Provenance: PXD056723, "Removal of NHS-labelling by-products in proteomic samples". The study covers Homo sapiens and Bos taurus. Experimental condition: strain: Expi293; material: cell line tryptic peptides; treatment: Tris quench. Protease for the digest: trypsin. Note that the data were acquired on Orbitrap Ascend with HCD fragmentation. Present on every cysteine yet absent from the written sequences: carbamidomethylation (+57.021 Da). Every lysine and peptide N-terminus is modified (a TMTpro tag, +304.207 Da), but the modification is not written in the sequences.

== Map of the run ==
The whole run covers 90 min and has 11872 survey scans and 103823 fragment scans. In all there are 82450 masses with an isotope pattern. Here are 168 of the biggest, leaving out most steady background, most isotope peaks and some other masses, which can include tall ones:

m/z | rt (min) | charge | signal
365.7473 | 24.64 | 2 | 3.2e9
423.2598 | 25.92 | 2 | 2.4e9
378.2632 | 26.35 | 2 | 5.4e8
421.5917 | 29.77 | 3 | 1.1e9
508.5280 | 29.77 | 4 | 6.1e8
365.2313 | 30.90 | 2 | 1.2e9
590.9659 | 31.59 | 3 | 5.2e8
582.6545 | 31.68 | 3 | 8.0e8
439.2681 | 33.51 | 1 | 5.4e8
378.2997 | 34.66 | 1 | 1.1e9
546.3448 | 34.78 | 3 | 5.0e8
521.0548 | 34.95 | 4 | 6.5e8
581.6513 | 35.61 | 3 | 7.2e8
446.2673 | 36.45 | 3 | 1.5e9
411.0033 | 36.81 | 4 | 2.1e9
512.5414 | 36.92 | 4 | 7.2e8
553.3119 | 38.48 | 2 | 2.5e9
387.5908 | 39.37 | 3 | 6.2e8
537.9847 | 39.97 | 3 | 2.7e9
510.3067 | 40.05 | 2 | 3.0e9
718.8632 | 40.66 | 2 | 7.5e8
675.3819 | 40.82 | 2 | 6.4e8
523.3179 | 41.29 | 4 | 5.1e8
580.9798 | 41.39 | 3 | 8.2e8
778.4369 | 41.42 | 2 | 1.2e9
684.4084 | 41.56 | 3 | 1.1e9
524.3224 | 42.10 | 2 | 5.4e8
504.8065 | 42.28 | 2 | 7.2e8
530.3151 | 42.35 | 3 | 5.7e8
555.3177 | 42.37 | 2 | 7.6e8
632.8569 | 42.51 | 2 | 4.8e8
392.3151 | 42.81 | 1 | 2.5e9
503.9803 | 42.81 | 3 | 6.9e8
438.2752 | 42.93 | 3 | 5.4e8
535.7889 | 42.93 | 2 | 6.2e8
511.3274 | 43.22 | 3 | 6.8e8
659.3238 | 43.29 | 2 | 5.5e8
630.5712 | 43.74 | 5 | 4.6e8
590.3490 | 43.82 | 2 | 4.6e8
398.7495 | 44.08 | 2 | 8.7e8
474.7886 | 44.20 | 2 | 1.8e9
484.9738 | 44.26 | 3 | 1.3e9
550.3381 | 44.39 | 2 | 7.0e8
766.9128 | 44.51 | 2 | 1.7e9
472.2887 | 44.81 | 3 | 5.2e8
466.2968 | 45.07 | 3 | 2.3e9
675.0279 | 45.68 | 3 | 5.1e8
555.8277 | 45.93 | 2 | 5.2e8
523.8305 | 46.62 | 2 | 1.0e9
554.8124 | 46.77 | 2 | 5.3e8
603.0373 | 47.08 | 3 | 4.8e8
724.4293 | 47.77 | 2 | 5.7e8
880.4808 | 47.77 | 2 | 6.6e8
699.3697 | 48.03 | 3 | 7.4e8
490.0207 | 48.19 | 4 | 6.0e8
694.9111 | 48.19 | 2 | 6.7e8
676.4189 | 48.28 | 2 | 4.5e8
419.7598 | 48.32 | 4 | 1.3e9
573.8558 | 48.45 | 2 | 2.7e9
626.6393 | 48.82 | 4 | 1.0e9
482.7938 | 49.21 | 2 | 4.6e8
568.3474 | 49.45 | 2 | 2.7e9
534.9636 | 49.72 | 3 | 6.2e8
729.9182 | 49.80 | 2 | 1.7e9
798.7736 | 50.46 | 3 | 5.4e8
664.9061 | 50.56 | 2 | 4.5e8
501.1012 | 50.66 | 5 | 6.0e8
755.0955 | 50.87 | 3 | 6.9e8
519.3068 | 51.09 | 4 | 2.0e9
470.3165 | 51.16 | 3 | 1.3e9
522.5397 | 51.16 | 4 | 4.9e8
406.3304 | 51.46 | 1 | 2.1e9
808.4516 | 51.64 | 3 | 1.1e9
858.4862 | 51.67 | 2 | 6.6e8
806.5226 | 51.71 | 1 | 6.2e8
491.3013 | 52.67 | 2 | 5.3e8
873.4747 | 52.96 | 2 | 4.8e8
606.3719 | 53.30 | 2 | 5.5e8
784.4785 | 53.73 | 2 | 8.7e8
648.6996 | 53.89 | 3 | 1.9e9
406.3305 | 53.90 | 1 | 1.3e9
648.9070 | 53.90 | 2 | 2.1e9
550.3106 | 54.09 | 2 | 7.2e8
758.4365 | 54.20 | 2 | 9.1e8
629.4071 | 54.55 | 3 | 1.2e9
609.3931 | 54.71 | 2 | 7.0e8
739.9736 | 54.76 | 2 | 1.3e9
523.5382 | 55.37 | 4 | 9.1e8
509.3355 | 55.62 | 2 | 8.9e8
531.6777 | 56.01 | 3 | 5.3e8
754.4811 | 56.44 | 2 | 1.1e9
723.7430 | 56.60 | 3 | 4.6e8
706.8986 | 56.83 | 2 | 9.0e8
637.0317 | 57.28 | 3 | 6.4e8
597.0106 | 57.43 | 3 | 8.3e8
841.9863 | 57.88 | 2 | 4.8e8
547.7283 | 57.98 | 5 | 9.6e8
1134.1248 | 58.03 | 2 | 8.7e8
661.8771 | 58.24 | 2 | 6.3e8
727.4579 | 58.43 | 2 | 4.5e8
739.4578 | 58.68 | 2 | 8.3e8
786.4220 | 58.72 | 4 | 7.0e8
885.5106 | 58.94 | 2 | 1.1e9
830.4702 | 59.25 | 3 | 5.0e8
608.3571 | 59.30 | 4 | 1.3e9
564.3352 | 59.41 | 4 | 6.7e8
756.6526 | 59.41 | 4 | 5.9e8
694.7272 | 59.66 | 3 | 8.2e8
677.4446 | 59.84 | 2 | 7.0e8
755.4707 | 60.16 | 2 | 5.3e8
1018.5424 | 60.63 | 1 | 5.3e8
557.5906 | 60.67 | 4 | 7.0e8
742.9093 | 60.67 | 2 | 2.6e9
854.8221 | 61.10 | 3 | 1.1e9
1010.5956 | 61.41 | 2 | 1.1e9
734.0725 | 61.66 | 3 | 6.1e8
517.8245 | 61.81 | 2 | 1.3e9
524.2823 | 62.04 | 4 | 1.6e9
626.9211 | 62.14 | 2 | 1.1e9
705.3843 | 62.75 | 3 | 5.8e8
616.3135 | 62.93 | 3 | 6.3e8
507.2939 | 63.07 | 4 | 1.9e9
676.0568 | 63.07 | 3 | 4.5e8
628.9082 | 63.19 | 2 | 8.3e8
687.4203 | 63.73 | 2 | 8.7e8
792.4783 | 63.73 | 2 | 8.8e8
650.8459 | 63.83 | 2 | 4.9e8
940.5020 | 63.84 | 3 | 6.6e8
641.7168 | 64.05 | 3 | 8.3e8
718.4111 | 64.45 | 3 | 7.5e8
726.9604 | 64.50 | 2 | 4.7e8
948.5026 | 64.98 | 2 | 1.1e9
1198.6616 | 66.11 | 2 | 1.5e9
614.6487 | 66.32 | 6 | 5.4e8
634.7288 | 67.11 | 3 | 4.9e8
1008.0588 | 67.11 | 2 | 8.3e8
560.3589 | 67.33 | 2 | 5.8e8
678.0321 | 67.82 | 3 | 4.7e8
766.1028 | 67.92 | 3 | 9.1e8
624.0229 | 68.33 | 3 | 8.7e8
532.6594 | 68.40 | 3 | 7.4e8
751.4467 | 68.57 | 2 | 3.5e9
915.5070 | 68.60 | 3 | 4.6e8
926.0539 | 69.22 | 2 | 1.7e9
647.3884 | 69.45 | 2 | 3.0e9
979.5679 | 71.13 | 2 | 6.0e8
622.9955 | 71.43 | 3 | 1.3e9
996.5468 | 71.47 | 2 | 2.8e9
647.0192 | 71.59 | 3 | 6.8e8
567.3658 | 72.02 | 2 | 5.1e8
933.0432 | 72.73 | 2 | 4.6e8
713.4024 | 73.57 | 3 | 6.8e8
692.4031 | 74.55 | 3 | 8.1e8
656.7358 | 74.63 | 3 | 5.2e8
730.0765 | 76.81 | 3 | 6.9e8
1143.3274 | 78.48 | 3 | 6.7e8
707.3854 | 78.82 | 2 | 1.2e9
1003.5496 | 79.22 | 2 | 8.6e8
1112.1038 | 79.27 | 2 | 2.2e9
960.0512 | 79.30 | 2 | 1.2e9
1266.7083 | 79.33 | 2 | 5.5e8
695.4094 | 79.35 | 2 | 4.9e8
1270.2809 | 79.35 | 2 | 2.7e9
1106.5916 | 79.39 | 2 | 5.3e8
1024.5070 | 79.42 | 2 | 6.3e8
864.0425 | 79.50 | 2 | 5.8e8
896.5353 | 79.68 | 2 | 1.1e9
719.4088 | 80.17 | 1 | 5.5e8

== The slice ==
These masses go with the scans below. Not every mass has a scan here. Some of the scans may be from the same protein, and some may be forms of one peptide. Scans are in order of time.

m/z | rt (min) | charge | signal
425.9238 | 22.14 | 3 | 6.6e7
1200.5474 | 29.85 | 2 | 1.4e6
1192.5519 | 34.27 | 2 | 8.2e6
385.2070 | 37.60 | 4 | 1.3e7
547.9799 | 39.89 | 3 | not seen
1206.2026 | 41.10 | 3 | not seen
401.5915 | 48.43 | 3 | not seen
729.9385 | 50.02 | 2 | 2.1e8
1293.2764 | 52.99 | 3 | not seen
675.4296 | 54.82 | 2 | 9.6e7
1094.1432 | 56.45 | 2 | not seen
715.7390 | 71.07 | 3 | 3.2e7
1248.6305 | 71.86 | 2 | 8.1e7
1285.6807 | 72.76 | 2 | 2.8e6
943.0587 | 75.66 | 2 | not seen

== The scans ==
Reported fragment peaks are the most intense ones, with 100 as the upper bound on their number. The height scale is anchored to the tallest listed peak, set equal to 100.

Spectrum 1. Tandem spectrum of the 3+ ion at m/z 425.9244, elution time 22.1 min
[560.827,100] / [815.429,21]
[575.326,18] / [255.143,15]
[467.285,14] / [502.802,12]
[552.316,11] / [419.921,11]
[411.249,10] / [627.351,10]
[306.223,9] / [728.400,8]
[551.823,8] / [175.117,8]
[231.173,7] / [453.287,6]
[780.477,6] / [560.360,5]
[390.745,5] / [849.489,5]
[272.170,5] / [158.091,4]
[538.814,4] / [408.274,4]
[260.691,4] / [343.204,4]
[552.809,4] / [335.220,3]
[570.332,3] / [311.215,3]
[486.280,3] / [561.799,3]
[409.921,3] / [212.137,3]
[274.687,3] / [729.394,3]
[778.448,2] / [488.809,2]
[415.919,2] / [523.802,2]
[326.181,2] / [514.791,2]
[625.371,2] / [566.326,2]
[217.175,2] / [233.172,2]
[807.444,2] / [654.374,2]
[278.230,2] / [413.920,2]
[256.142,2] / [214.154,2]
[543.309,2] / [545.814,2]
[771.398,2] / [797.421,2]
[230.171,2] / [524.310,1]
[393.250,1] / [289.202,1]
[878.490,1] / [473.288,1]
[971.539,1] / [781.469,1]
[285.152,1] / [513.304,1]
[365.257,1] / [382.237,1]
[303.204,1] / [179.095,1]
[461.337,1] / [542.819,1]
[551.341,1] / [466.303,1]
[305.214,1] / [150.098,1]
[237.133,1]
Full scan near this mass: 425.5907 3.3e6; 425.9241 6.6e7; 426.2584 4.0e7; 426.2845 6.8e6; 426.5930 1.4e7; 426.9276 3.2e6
Sequence: unidentified

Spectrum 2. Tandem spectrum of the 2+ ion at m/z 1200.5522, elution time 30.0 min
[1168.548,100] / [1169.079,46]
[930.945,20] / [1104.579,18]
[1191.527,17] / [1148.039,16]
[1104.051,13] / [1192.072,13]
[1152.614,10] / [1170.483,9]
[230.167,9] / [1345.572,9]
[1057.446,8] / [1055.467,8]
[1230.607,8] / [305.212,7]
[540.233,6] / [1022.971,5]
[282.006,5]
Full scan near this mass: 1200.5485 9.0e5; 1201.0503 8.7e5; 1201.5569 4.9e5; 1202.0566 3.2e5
Sequence: SM[Oxidation]GSQEDDSGNKPSSYS
Match confidence: 0.90
Other possibilities: none found
From: COP9 signalosome complex subunit 3 (COPS3, Q9UNS2)
Fragment assignments: whole tag 305.212, y5 540.233, b12^2 930.945, b14^2 1022.971, b7 1055.467, b16^2 1148.039, b8 1170.483, y9 1230.607

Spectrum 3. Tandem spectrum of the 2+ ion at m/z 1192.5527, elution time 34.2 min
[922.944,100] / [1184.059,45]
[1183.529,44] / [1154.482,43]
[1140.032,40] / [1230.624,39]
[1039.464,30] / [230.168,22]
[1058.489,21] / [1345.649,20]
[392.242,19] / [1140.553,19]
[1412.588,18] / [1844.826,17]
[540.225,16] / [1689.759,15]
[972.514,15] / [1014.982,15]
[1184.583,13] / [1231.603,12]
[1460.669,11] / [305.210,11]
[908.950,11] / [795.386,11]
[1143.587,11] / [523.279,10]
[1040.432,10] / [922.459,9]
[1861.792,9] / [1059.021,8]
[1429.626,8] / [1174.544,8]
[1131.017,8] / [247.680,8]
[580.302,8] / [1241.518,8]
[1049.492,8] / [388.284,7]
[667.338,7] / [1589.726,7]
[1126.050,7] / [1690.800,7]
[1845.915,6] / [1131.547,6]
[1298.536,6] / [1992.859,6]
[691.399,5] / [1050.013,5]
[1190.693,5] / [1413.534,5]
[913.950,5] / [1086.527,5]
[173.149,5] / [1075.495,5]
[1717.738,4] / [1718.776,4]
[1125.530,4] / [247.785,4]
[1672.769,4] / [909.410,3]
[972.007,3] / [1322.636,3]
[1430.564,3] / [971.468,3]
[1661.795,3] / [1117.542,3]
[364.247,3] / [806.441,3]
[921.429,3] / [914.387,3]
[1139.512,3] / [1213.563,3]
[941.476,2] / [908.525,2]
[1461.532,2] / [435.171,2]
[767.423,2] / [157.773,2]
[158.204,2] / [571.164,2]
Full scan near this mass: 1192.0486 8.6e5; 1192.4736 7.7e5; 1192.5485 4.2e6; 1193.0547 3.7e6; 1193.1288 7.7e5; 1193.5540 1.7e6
Against scan 2, this peptide measures about 16.00 Da lighter. The peaks in common include that scan's y5 and y9. Shifted by that mass, divided by the ion's charge: scan 2's b7 to 1039.464, b8 to 1154.482, b12^2 to 922.944, b14^2 to 1014.982, b16^2 to 1140.032.
Sequence: SMGSQEDDSGNKPSSYS
Match confidence: 0.99
Other possibilities: none found
From: COP9 signalosome complex subunit 3 (COPS3, Q9UNS2)
Fragment assignments: whole tag 305.210, a1 364.247, b1 392.242, b2 523.279, y5 540.225, b3 580.302, b4 667.338, internal SGNK 691.399, b5 795.386, b12-H2O^2 913.950, b12^2 922.944, b13^2 971.468, y6 972.514, b14^2 1014.982, b7 1039.464, b15-H2O^2 1049.492, b15^2 1058.489, b16-H2O^2 1131.017, b16^2 1140.032, y8 1143.587, b8 1154.482, p-H2O^2 1183.529, y9 1230.624, b9 1241.518, b10 1298.536, y10 1345.649, b11 1412.588, y11 1460.669, y12 1589.726, y16 1992.859

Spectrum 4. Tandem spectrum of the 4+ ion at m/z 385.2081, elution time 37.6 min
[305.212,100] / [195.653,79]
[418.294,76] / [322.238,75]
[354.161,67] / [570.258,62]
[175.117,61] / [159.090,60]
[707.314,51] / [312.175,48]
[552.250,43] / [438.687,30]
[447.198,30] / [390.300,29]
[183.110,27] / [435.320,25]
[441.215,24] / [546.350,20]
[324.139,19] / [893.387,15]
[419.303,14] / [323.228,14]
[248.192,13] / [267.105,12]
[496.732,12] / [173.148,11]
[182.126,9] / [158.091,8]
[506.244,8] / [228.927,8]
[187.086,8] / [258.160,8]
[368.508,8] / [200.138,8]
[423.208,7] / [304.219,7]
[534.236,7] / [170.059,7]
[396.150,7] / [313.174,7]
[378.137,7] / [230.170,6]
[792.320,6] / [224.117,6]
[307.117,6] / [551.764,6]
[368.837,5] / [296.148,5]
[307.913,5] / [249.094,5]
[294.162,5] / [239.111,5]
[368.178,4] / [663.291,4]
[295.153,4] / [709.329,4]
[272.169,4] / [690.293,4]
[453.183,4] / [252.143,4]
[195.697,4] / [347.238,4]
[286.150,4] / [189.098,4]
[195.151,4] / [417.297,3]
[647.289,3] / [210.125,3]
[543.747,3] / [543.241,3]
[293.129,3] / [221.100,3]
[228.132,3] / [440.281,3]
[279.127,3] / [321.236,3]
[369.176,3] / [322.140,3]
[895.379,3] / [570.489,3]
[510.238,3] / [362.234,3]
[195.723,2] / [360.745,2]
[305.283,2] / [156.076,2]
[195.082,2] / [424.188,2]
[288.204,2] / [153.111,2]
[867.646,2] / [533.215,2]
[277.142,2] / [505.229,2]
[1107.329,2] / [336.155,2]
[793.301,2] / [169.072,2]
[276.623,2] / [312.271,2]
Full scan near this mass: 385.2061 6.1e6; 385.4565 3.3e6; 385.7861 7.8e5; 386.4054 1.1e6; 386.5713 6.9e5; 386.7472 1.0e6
Sequence: IQVWHEEHR
Match confidence: 0.99
Other possibilities: none found
From: Moesin (MSN, P26038)
Fragment assignments: y1-NH3 158.091, W immonium 159.090, y1 175.117, internal QV-CO 200.138, internal QV 228.132, internal HE-CO 239.111, internal HE-H2O 249.094, internal HE 267.105, y4-H2O^2 276.623, internal VW 286.150, y2-H2O 294.162, internal WH-CO 296.148, whole tag 305.212, y2 312.175, internal WH 324.139, y5^2 354.161, internal HEE-H2O 378.137, a1 390.300, internal HEE 396.150, b1 418.294, y3-H2O 423.208, y3-NH3 424.188, y6-NH3^2 438.687, y3 441.215, y6^2 447.198, internal WHE 453.183, y7^2 496.732, b2 546.350, y8-H2O^2 551.764, y4-H2O 552.250, y4 570.258, y5-NH3 690.293, y5 707.314, y6 893.387

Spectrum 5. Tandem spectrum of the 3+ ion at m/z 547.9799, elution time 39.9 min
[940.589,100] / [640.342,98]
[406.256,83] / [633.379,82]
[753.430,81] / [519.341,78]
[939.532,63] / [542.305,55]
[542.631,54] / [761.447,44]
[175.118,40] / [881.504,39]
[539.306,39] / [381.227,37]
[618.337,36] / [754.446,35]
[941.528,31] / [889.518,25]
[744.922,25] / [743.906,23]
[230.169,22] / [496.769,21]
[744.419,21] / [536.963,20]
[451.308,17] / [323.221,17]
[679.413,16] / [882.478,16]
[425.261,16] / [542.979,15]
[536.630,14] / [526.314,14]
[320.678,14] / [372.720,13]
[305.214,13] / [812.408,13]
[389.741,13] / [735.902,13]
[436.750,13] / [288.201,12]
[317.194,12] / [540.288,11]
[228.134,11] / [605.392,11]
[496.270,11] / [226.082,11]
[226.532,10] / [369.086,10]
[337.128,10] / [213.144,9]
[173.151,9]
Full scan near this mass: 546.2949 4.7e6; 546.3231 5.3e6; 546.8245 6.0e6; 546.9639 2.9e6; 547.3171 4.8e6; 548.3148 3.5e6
Sequence: TLNQQLTNHIR
Match confidence: 0.99
Other possibilities: none found
From: Dynamin-2 (DNM2, P50570)
Fragment assignments: y1 175.118, internal LN 228.134, y2 288.201, whole tag 305.214, y5^2 320.678, b1 406.256, y3 425.261, y8-H2O^2 496.270, y8-NH3^2 496.769, b2 519.341, y4 539.306, p-NH3^3 542.305, a3 605.392, b3 633.379, y5 640.342, b4-NH3 744.419, y6 753.430, b4 761.447, y7 881.504, b5 889.518

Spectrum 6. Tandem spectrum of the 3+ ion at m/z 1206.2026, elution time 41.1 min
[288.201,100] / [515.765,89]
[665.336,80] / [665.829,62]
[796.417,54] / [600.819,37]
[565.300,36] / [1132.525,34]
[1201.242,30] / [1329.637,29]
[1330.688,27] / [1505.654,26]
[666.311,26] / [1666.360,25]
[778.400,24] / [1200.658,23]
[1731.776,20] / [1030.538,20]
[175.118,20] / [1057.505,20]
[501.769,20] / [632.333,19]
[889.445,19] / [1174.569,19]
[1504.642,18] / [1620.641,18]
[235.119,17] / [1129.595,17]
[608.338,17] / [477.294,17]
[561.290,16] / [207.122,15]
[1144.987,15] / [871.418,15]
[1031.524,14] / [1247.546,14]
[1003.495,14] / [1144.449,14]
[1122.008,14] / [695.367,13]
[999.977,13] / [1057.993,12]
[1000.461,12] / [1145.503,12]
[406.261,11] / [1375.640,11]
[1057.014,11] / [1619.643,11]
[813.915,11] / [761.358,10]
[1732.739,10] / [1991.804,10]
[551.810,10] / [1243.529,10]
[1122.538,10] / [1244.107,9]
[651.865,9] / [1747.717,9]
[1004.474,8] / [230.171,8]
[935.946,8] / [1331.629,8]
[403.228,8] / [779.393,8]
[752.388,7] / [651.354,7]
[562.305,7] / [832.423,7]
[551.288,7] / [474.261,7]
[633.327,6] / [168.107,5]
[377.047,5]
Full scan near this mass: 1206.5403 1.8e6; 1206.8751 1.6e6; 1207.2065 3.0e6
Sequence: TAMSTPHVAEPAENEQDEQDENGAEASADLR
Match confidence: 0.99
Other possibilities: none found
From: Moesin (MSN, P26038)
Fragment assignments: y1 175.118, internal PH-CO 207.122, internal PH 235.119, y2 288.201, y3 403.228, b1 406.261, y4 474.261, b2 477.294, b7^2 515.765, y5 561.290, b8^2 565.300, b9^2 600.819, b3 608.338, y6 632.333, b10^2 665.336, b4 695.367, b5-H2O 778.400, b5 796.417, b13^2 813.915, y8 832.423, y9-H2O 871.418, y9 889.445, y10 1003.495, b7 1030.538, b17^2 1057.014, b8 1129.595, y11 1132.525, b9 1200.658, y12 1247.546, y14 1504.642, y14 iso1 1505.654, y16 1747.717

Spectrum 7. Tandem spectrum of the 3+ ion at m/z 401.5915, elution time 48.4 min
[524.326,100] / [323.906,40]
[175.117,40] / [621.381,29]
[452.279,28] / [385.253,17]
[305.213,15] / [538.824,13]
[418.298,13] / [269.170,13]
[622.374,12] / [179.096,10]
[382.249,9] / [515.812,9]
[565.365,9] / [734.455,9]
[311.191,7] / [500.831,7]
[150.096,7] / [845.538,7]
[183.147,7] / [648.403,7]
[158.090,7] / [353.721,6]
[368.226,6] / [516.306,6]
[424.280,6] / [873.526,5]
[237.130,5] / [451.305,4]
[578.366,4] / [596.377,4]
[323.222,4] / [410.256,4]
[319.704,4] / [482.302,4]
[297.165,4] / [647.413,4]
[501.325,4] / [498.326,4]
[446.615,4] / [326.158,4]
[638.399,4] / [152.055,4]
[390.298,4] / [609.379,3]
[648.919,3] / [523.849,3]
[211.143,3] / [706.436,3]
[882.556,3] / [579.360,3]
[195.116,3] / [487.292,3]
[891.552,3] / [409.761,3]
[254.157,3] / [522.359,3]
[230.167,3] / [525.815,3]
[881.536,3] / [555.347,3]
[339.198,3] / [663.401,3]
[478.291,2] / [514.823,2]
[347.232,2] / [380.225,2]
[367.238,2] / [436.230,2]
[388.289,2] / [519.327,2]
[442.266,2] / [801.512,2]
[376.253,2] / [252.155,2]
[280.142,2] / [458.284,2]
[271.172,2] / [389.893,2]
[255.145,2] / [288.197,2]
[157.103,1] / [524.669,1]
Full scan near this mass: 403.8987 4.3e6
Sequence: FLPRPIR
Match confidence: 0.99
Other possibilities: none found
From: General transcription factor 3C polypeptide 1 (GTF3C1, Q12789)
Fragment assignments: y1-NH3 158.090, y1 175.117, internal LP-CO 183.147, internal LP 211.143, internal PR 254.157, y2-NH3 271.172, y2 288.197, whole tag 305.213, y5-NH3^2 311.191, y5^2 319.704, y3-NH3 368.226, y6^2 376.253, y3 385.253, b4^2 409.761, a1 424.280, b1 452.279, b5^2 458.284, b6^2 514.823, y4-NH3 524.326, b2 565.365, y5-NH3 621.381, y5 638.399, y6-NH3 734.455

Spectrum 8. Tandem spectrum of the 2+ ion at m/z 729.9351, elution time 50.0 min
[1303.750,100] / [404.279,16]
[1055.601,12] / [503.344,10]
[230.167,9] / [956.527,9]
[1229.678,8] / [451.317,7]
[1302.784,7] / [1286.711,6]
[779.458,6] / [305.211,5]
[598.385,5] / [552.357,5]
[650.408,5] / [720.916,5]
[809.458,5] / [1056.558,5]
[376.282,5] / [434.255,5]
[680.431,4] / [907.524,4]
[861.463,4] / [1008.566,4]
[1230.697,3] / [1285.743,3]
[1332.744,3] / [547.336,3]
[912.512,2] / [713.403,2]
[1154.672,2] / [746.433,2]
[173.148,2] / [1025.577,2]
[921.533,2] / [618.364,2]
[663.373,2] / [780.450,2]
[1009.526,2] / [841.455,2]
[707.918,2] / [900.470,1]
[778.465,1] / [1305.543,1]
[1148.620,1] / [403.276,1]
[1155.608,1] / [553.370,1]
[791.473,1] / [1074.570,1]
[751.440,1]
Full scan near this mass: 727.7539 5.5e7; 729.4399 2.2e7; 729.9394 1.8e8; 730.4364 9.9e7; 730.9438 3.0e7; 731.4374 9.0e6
Sequence: VVFEQTK
Match confidence: 0.99
Other possibilities: none found
From: Triosephosphate isomerase (TPI1, P60174)
Fragment assignments: whole tag 305.211, a1 376.282, b1 404.279, y1 451.317, b2 503.344, y2 552.357, b3 650.408, y3 680.431, b4 779.458, y4-H2O 791.473, y4 809.458, b5 907.524, y5 956.527, b6 1008.566, y6 1055.601

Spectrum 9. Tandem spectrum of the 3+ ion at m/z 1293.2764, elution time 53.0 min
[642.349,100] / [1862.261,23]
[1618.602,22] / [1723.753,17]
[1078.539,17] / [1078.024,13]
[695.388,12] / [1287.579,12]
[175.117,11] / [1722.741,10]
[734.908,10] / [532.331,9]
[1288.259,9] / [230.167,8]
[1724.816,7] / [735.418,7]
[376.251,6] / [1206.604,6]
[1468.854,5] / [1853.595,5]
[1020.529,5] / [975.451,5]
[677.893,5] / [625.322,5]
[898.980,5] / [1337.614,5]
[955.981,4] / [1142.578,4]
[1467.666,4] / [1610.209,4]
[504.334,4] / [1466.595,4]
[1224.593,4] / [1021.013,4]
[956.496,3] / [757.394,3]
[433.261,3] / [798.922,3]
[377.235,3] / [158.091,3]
Sequence: AGVYPEKDQAEN[Deamidated]EDGAQENTFSMDPQLER
Match confidence: 0.50
Other possibilities: AGVYPEKDQAENEDGAQENTFSMDPQLER isolated at M+1, 0.35; AGVYPEKDQAENEDGAQ[Deamidated]ENTFSMDPQLER, 0.05
From: Dynamin-2 (DNM2, P50570)
Fragment assignments for the leading candidate: y1-NH3 158.091, y1 175.117, b1 376.251, b3 532.331, y5-NH3 625.322, y5 642.349, b4 695.388, b8^2 734.908, y6 757.394, b11^2 898.980, b12^2 956.496, y8 975.451, b13^2 1021.013, b14^2 1078.539, b16^2 1142.578, b17^2 1206.604, p-NH3^3 1287.579, y11 1337.614, b8 1468.854, b24-NH3^2 1610.209, y15 1722.741, y15 iso1 1723.753

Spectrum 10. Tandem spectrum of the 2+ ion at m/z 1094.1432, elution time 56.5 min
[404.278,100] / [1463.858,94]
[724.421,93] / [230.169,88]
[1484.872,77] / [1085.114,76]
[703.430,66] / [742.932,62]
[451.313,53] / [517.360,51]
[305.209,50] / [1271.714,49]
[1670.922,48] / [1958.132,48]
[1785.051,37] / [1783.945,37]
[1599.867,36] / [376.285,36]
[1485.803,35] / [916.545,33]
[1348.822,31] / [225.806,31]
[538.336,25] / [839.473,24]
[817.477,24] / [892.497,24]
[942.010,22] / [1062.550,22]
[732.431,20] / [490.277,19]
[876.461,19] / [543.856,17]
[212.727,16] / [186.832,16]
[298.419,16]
Sequence: VIADNVKDWSK
Match confidence: 0.99
Other possibilities: none found
From: Triosephosphate isomerase (TPI1, P60174)
Fragment assignments: whole tag 305.209, a1 376.285, b1 404.278, y1 451.313, b2 517.360, b4 703.430, y3 724.421, b8^2 732.431, y7^2 742.932, b5 817.477, y4 839.473, y10^2 892.497, b6 916.545, p-H2O^2 1085.114, b7 1348.822, b8 1463.858, y7 1484.872, y8 1599.867, y9 1670.922

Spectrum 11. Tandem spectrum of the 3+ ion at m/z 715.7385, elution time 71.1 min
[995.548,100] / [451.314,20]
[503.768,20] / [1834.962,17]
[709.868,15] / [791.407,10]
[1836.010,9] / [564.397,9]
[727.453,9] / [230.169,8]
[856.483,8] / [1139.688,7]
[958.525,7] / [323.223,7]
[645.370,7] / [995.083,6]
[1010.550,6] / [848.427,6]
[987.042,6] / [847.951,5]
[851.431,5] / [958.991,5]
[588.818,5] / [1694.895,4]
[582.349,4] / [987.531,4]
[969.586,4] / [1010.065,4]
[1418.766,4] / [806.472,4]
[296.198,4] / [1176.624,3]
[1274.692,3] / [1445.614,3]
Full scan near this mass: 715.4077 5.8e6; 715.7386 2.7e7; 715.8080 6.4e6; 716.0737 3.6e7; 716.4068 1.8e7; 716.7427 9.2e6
Sequence: GMLREDAVLEYLK
Match confidence: 0.99
Other possibilities: none found
From: Moesin (MSN, P26038)
Fragment assignments: y1 451.314, b6^2 503.768, y2 564.397, b8^2 588.818, b10^2 709.868, y3 727.453, b11^2 791.407, b12^2 847.951, y5 969.586, y7 1139.688, b8 1176.624, b10 1418.766, b12 1694.895

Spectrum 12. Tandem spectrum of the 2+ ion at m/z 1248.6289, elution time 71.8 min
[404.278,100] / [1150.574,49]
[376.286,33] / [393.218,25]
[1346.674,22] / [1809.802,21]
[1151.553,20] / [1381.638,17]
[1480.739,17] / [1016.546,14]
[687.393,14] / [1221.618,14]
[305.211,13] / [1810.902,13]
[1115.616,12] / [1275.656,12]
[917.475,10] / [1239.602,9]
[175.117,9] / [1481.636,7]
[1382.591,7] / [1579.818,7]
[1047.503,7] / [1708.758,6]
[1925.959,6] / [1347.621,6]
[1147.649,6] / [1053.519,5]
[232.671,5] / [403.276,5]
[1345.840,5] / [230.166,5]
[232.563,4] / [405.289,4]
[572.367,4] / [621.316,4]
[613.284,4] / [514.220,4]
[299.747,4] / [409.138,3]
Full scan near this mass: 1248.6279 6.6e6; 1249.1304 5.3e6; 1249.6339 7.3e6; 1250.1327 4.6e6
Sequence: VPADTEVVCAPPTAYIDFAR
Match confidence: 0.99
Other possibilities: none found
From: Triosephosphate isomerase (TPI1, P60174)
Fragment assignments: y1 175.117, whole tag 305.211, a1 376.286, y3 393.218, b1 404.278, b3 572.367, y5 621.316, b4 687.393, b6 917.475, b7 1016.546, y9 1053.519, b8 1115.616, y10 1150.574, y11 1221.618, p-H2O^2 1239.602, b9 1275.656, b10 1346.674, y12 1381.638

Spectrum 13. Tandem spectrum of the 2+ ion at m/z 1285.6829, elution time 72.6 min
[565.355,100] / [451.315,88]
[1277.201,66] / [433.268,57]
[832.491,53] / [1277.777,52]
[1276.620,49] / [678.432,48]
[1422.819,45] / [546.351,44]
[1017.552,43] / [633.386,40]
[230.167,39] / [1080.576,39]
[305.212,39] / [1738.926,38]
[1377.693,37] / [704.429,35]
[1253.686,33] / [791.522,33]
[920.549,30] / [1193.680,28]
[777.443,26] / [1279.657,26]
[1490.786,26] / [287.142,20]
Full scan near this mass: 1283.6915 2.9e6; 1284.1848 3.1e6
Sequence: QLSAQGQMTQLCELINK
Match confidence: 0.99
Other possibilities: none found
From: COP9 signalosome complex subunit 3 (COPS3, Q9UNS2)
Fragment assignments: whole tag 305.212, b1 433.268, y1 451.315, b2 546.351, y2 565.355, b3 633.386, y3 678.432, b4 704.429, y4 791.522, b5 832.491, y5 920.549, b7 1017.552, y6 1080.576, y7 1193.680, p-NH3^2 1277.201, b10 1377.693, b11 1490.786, y12 1738.926

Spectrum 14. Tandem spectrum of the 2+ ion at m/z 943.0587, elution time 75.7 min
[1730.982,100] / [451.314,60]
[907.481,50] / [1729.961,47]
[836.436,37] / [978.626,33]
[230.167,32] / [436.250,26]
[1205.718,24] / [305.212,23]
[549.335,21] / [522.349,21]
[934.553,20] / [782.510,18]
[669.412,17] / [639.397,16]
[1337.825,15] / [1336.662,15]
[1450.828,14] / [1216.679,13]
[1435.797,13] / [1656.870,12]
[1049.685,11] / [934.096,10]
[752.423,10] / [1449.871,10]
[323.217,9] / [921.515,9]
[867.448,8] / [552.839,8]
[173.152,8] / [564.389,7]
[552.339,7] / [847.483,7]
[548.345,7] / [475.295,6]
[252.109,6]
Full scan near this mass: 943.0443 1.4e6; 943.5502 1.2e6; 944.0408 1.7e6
Sequence: MISAEAPVLFAK
Match confidence: 0.90
Other possibilities: none found
From: Nuclear transcription factor Y subunit gamma (NFYC, Q13952)
Fragment assignments: whole tag 305.212, b1 436.250, y1 451.314, y2 522.349, b2 549.335, y3 669.412, y4 782.510, b5 836.436, b6 907.481, p-NH3^2 934.553, y6 978.626, y7 1049.685, b9 1216.679, y11 1449.871

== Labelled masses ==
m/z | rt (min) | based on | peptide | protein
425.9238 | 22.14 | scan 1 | unlabelled | -
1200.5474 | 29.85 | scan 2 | SM[Oxidation]GSQEDDSGNKPSSYS | COPS3
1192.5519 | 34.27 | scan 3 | SMGSQEDDSGNKPSSYS | COPS3
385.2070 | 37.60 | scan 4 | IQVWHEEHR | MSN
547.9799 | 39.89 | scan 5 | TLNQQLTNHIR | DNM2
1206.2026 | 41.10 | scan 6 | TAMSTPHVAEPAENEQDEQDENGAEASADLR | MSN
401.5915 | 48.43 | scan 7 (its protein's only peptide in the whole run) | FLPRPIR | GTF3C1 (rests on one peptide)
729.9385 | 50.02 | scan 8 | VVFEQTK | TPI1
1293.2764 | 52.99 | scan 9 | AGVYPEKDQAEN[Deamidated]EDGAQENTFSMDPQLER (modification uncertain) | DNM2
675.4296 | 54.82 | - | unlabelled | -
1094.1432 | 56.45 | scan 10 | VIADNVKDWSK | TPI1
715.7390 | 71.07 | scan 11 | GMLREDAVLEYLK | MSN
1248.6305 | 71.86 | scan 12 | VPADTEVVCAPPTAYIDFAR | TPI1
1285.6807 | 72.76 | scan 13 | QLSAQGQMTQLCELINK | COPS3
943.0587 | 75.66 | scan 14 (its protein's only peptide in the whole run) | MISAEAPVLFAK | NFYC (rests on one peptide)

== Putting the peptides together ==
- Scans 2, 3 and 13: 2 peptides of COP9 signalosome complex subunit 3 (COPS3, Q9UNS2). These scans cover residues 14-30 and 407-423 of its 423 residues.
- Scans 4, 6 and 11: 3 peptides of Moesin (MSN, P26038). These scans cover residues 172-193 and 465-495 of its 577 residues.
- Scans 5 and 9: 2 peptides of Dynamin-2 (DNM2, P50570). These scans cover residues 280-290 and 623-651 of its 870 residues.
- Scans 8, 10 and 12: 3 peptides of Triosephosphate isomerase (TPI1, P60174). These scans cover residues 34-53 and 143-160 of its 249 residues.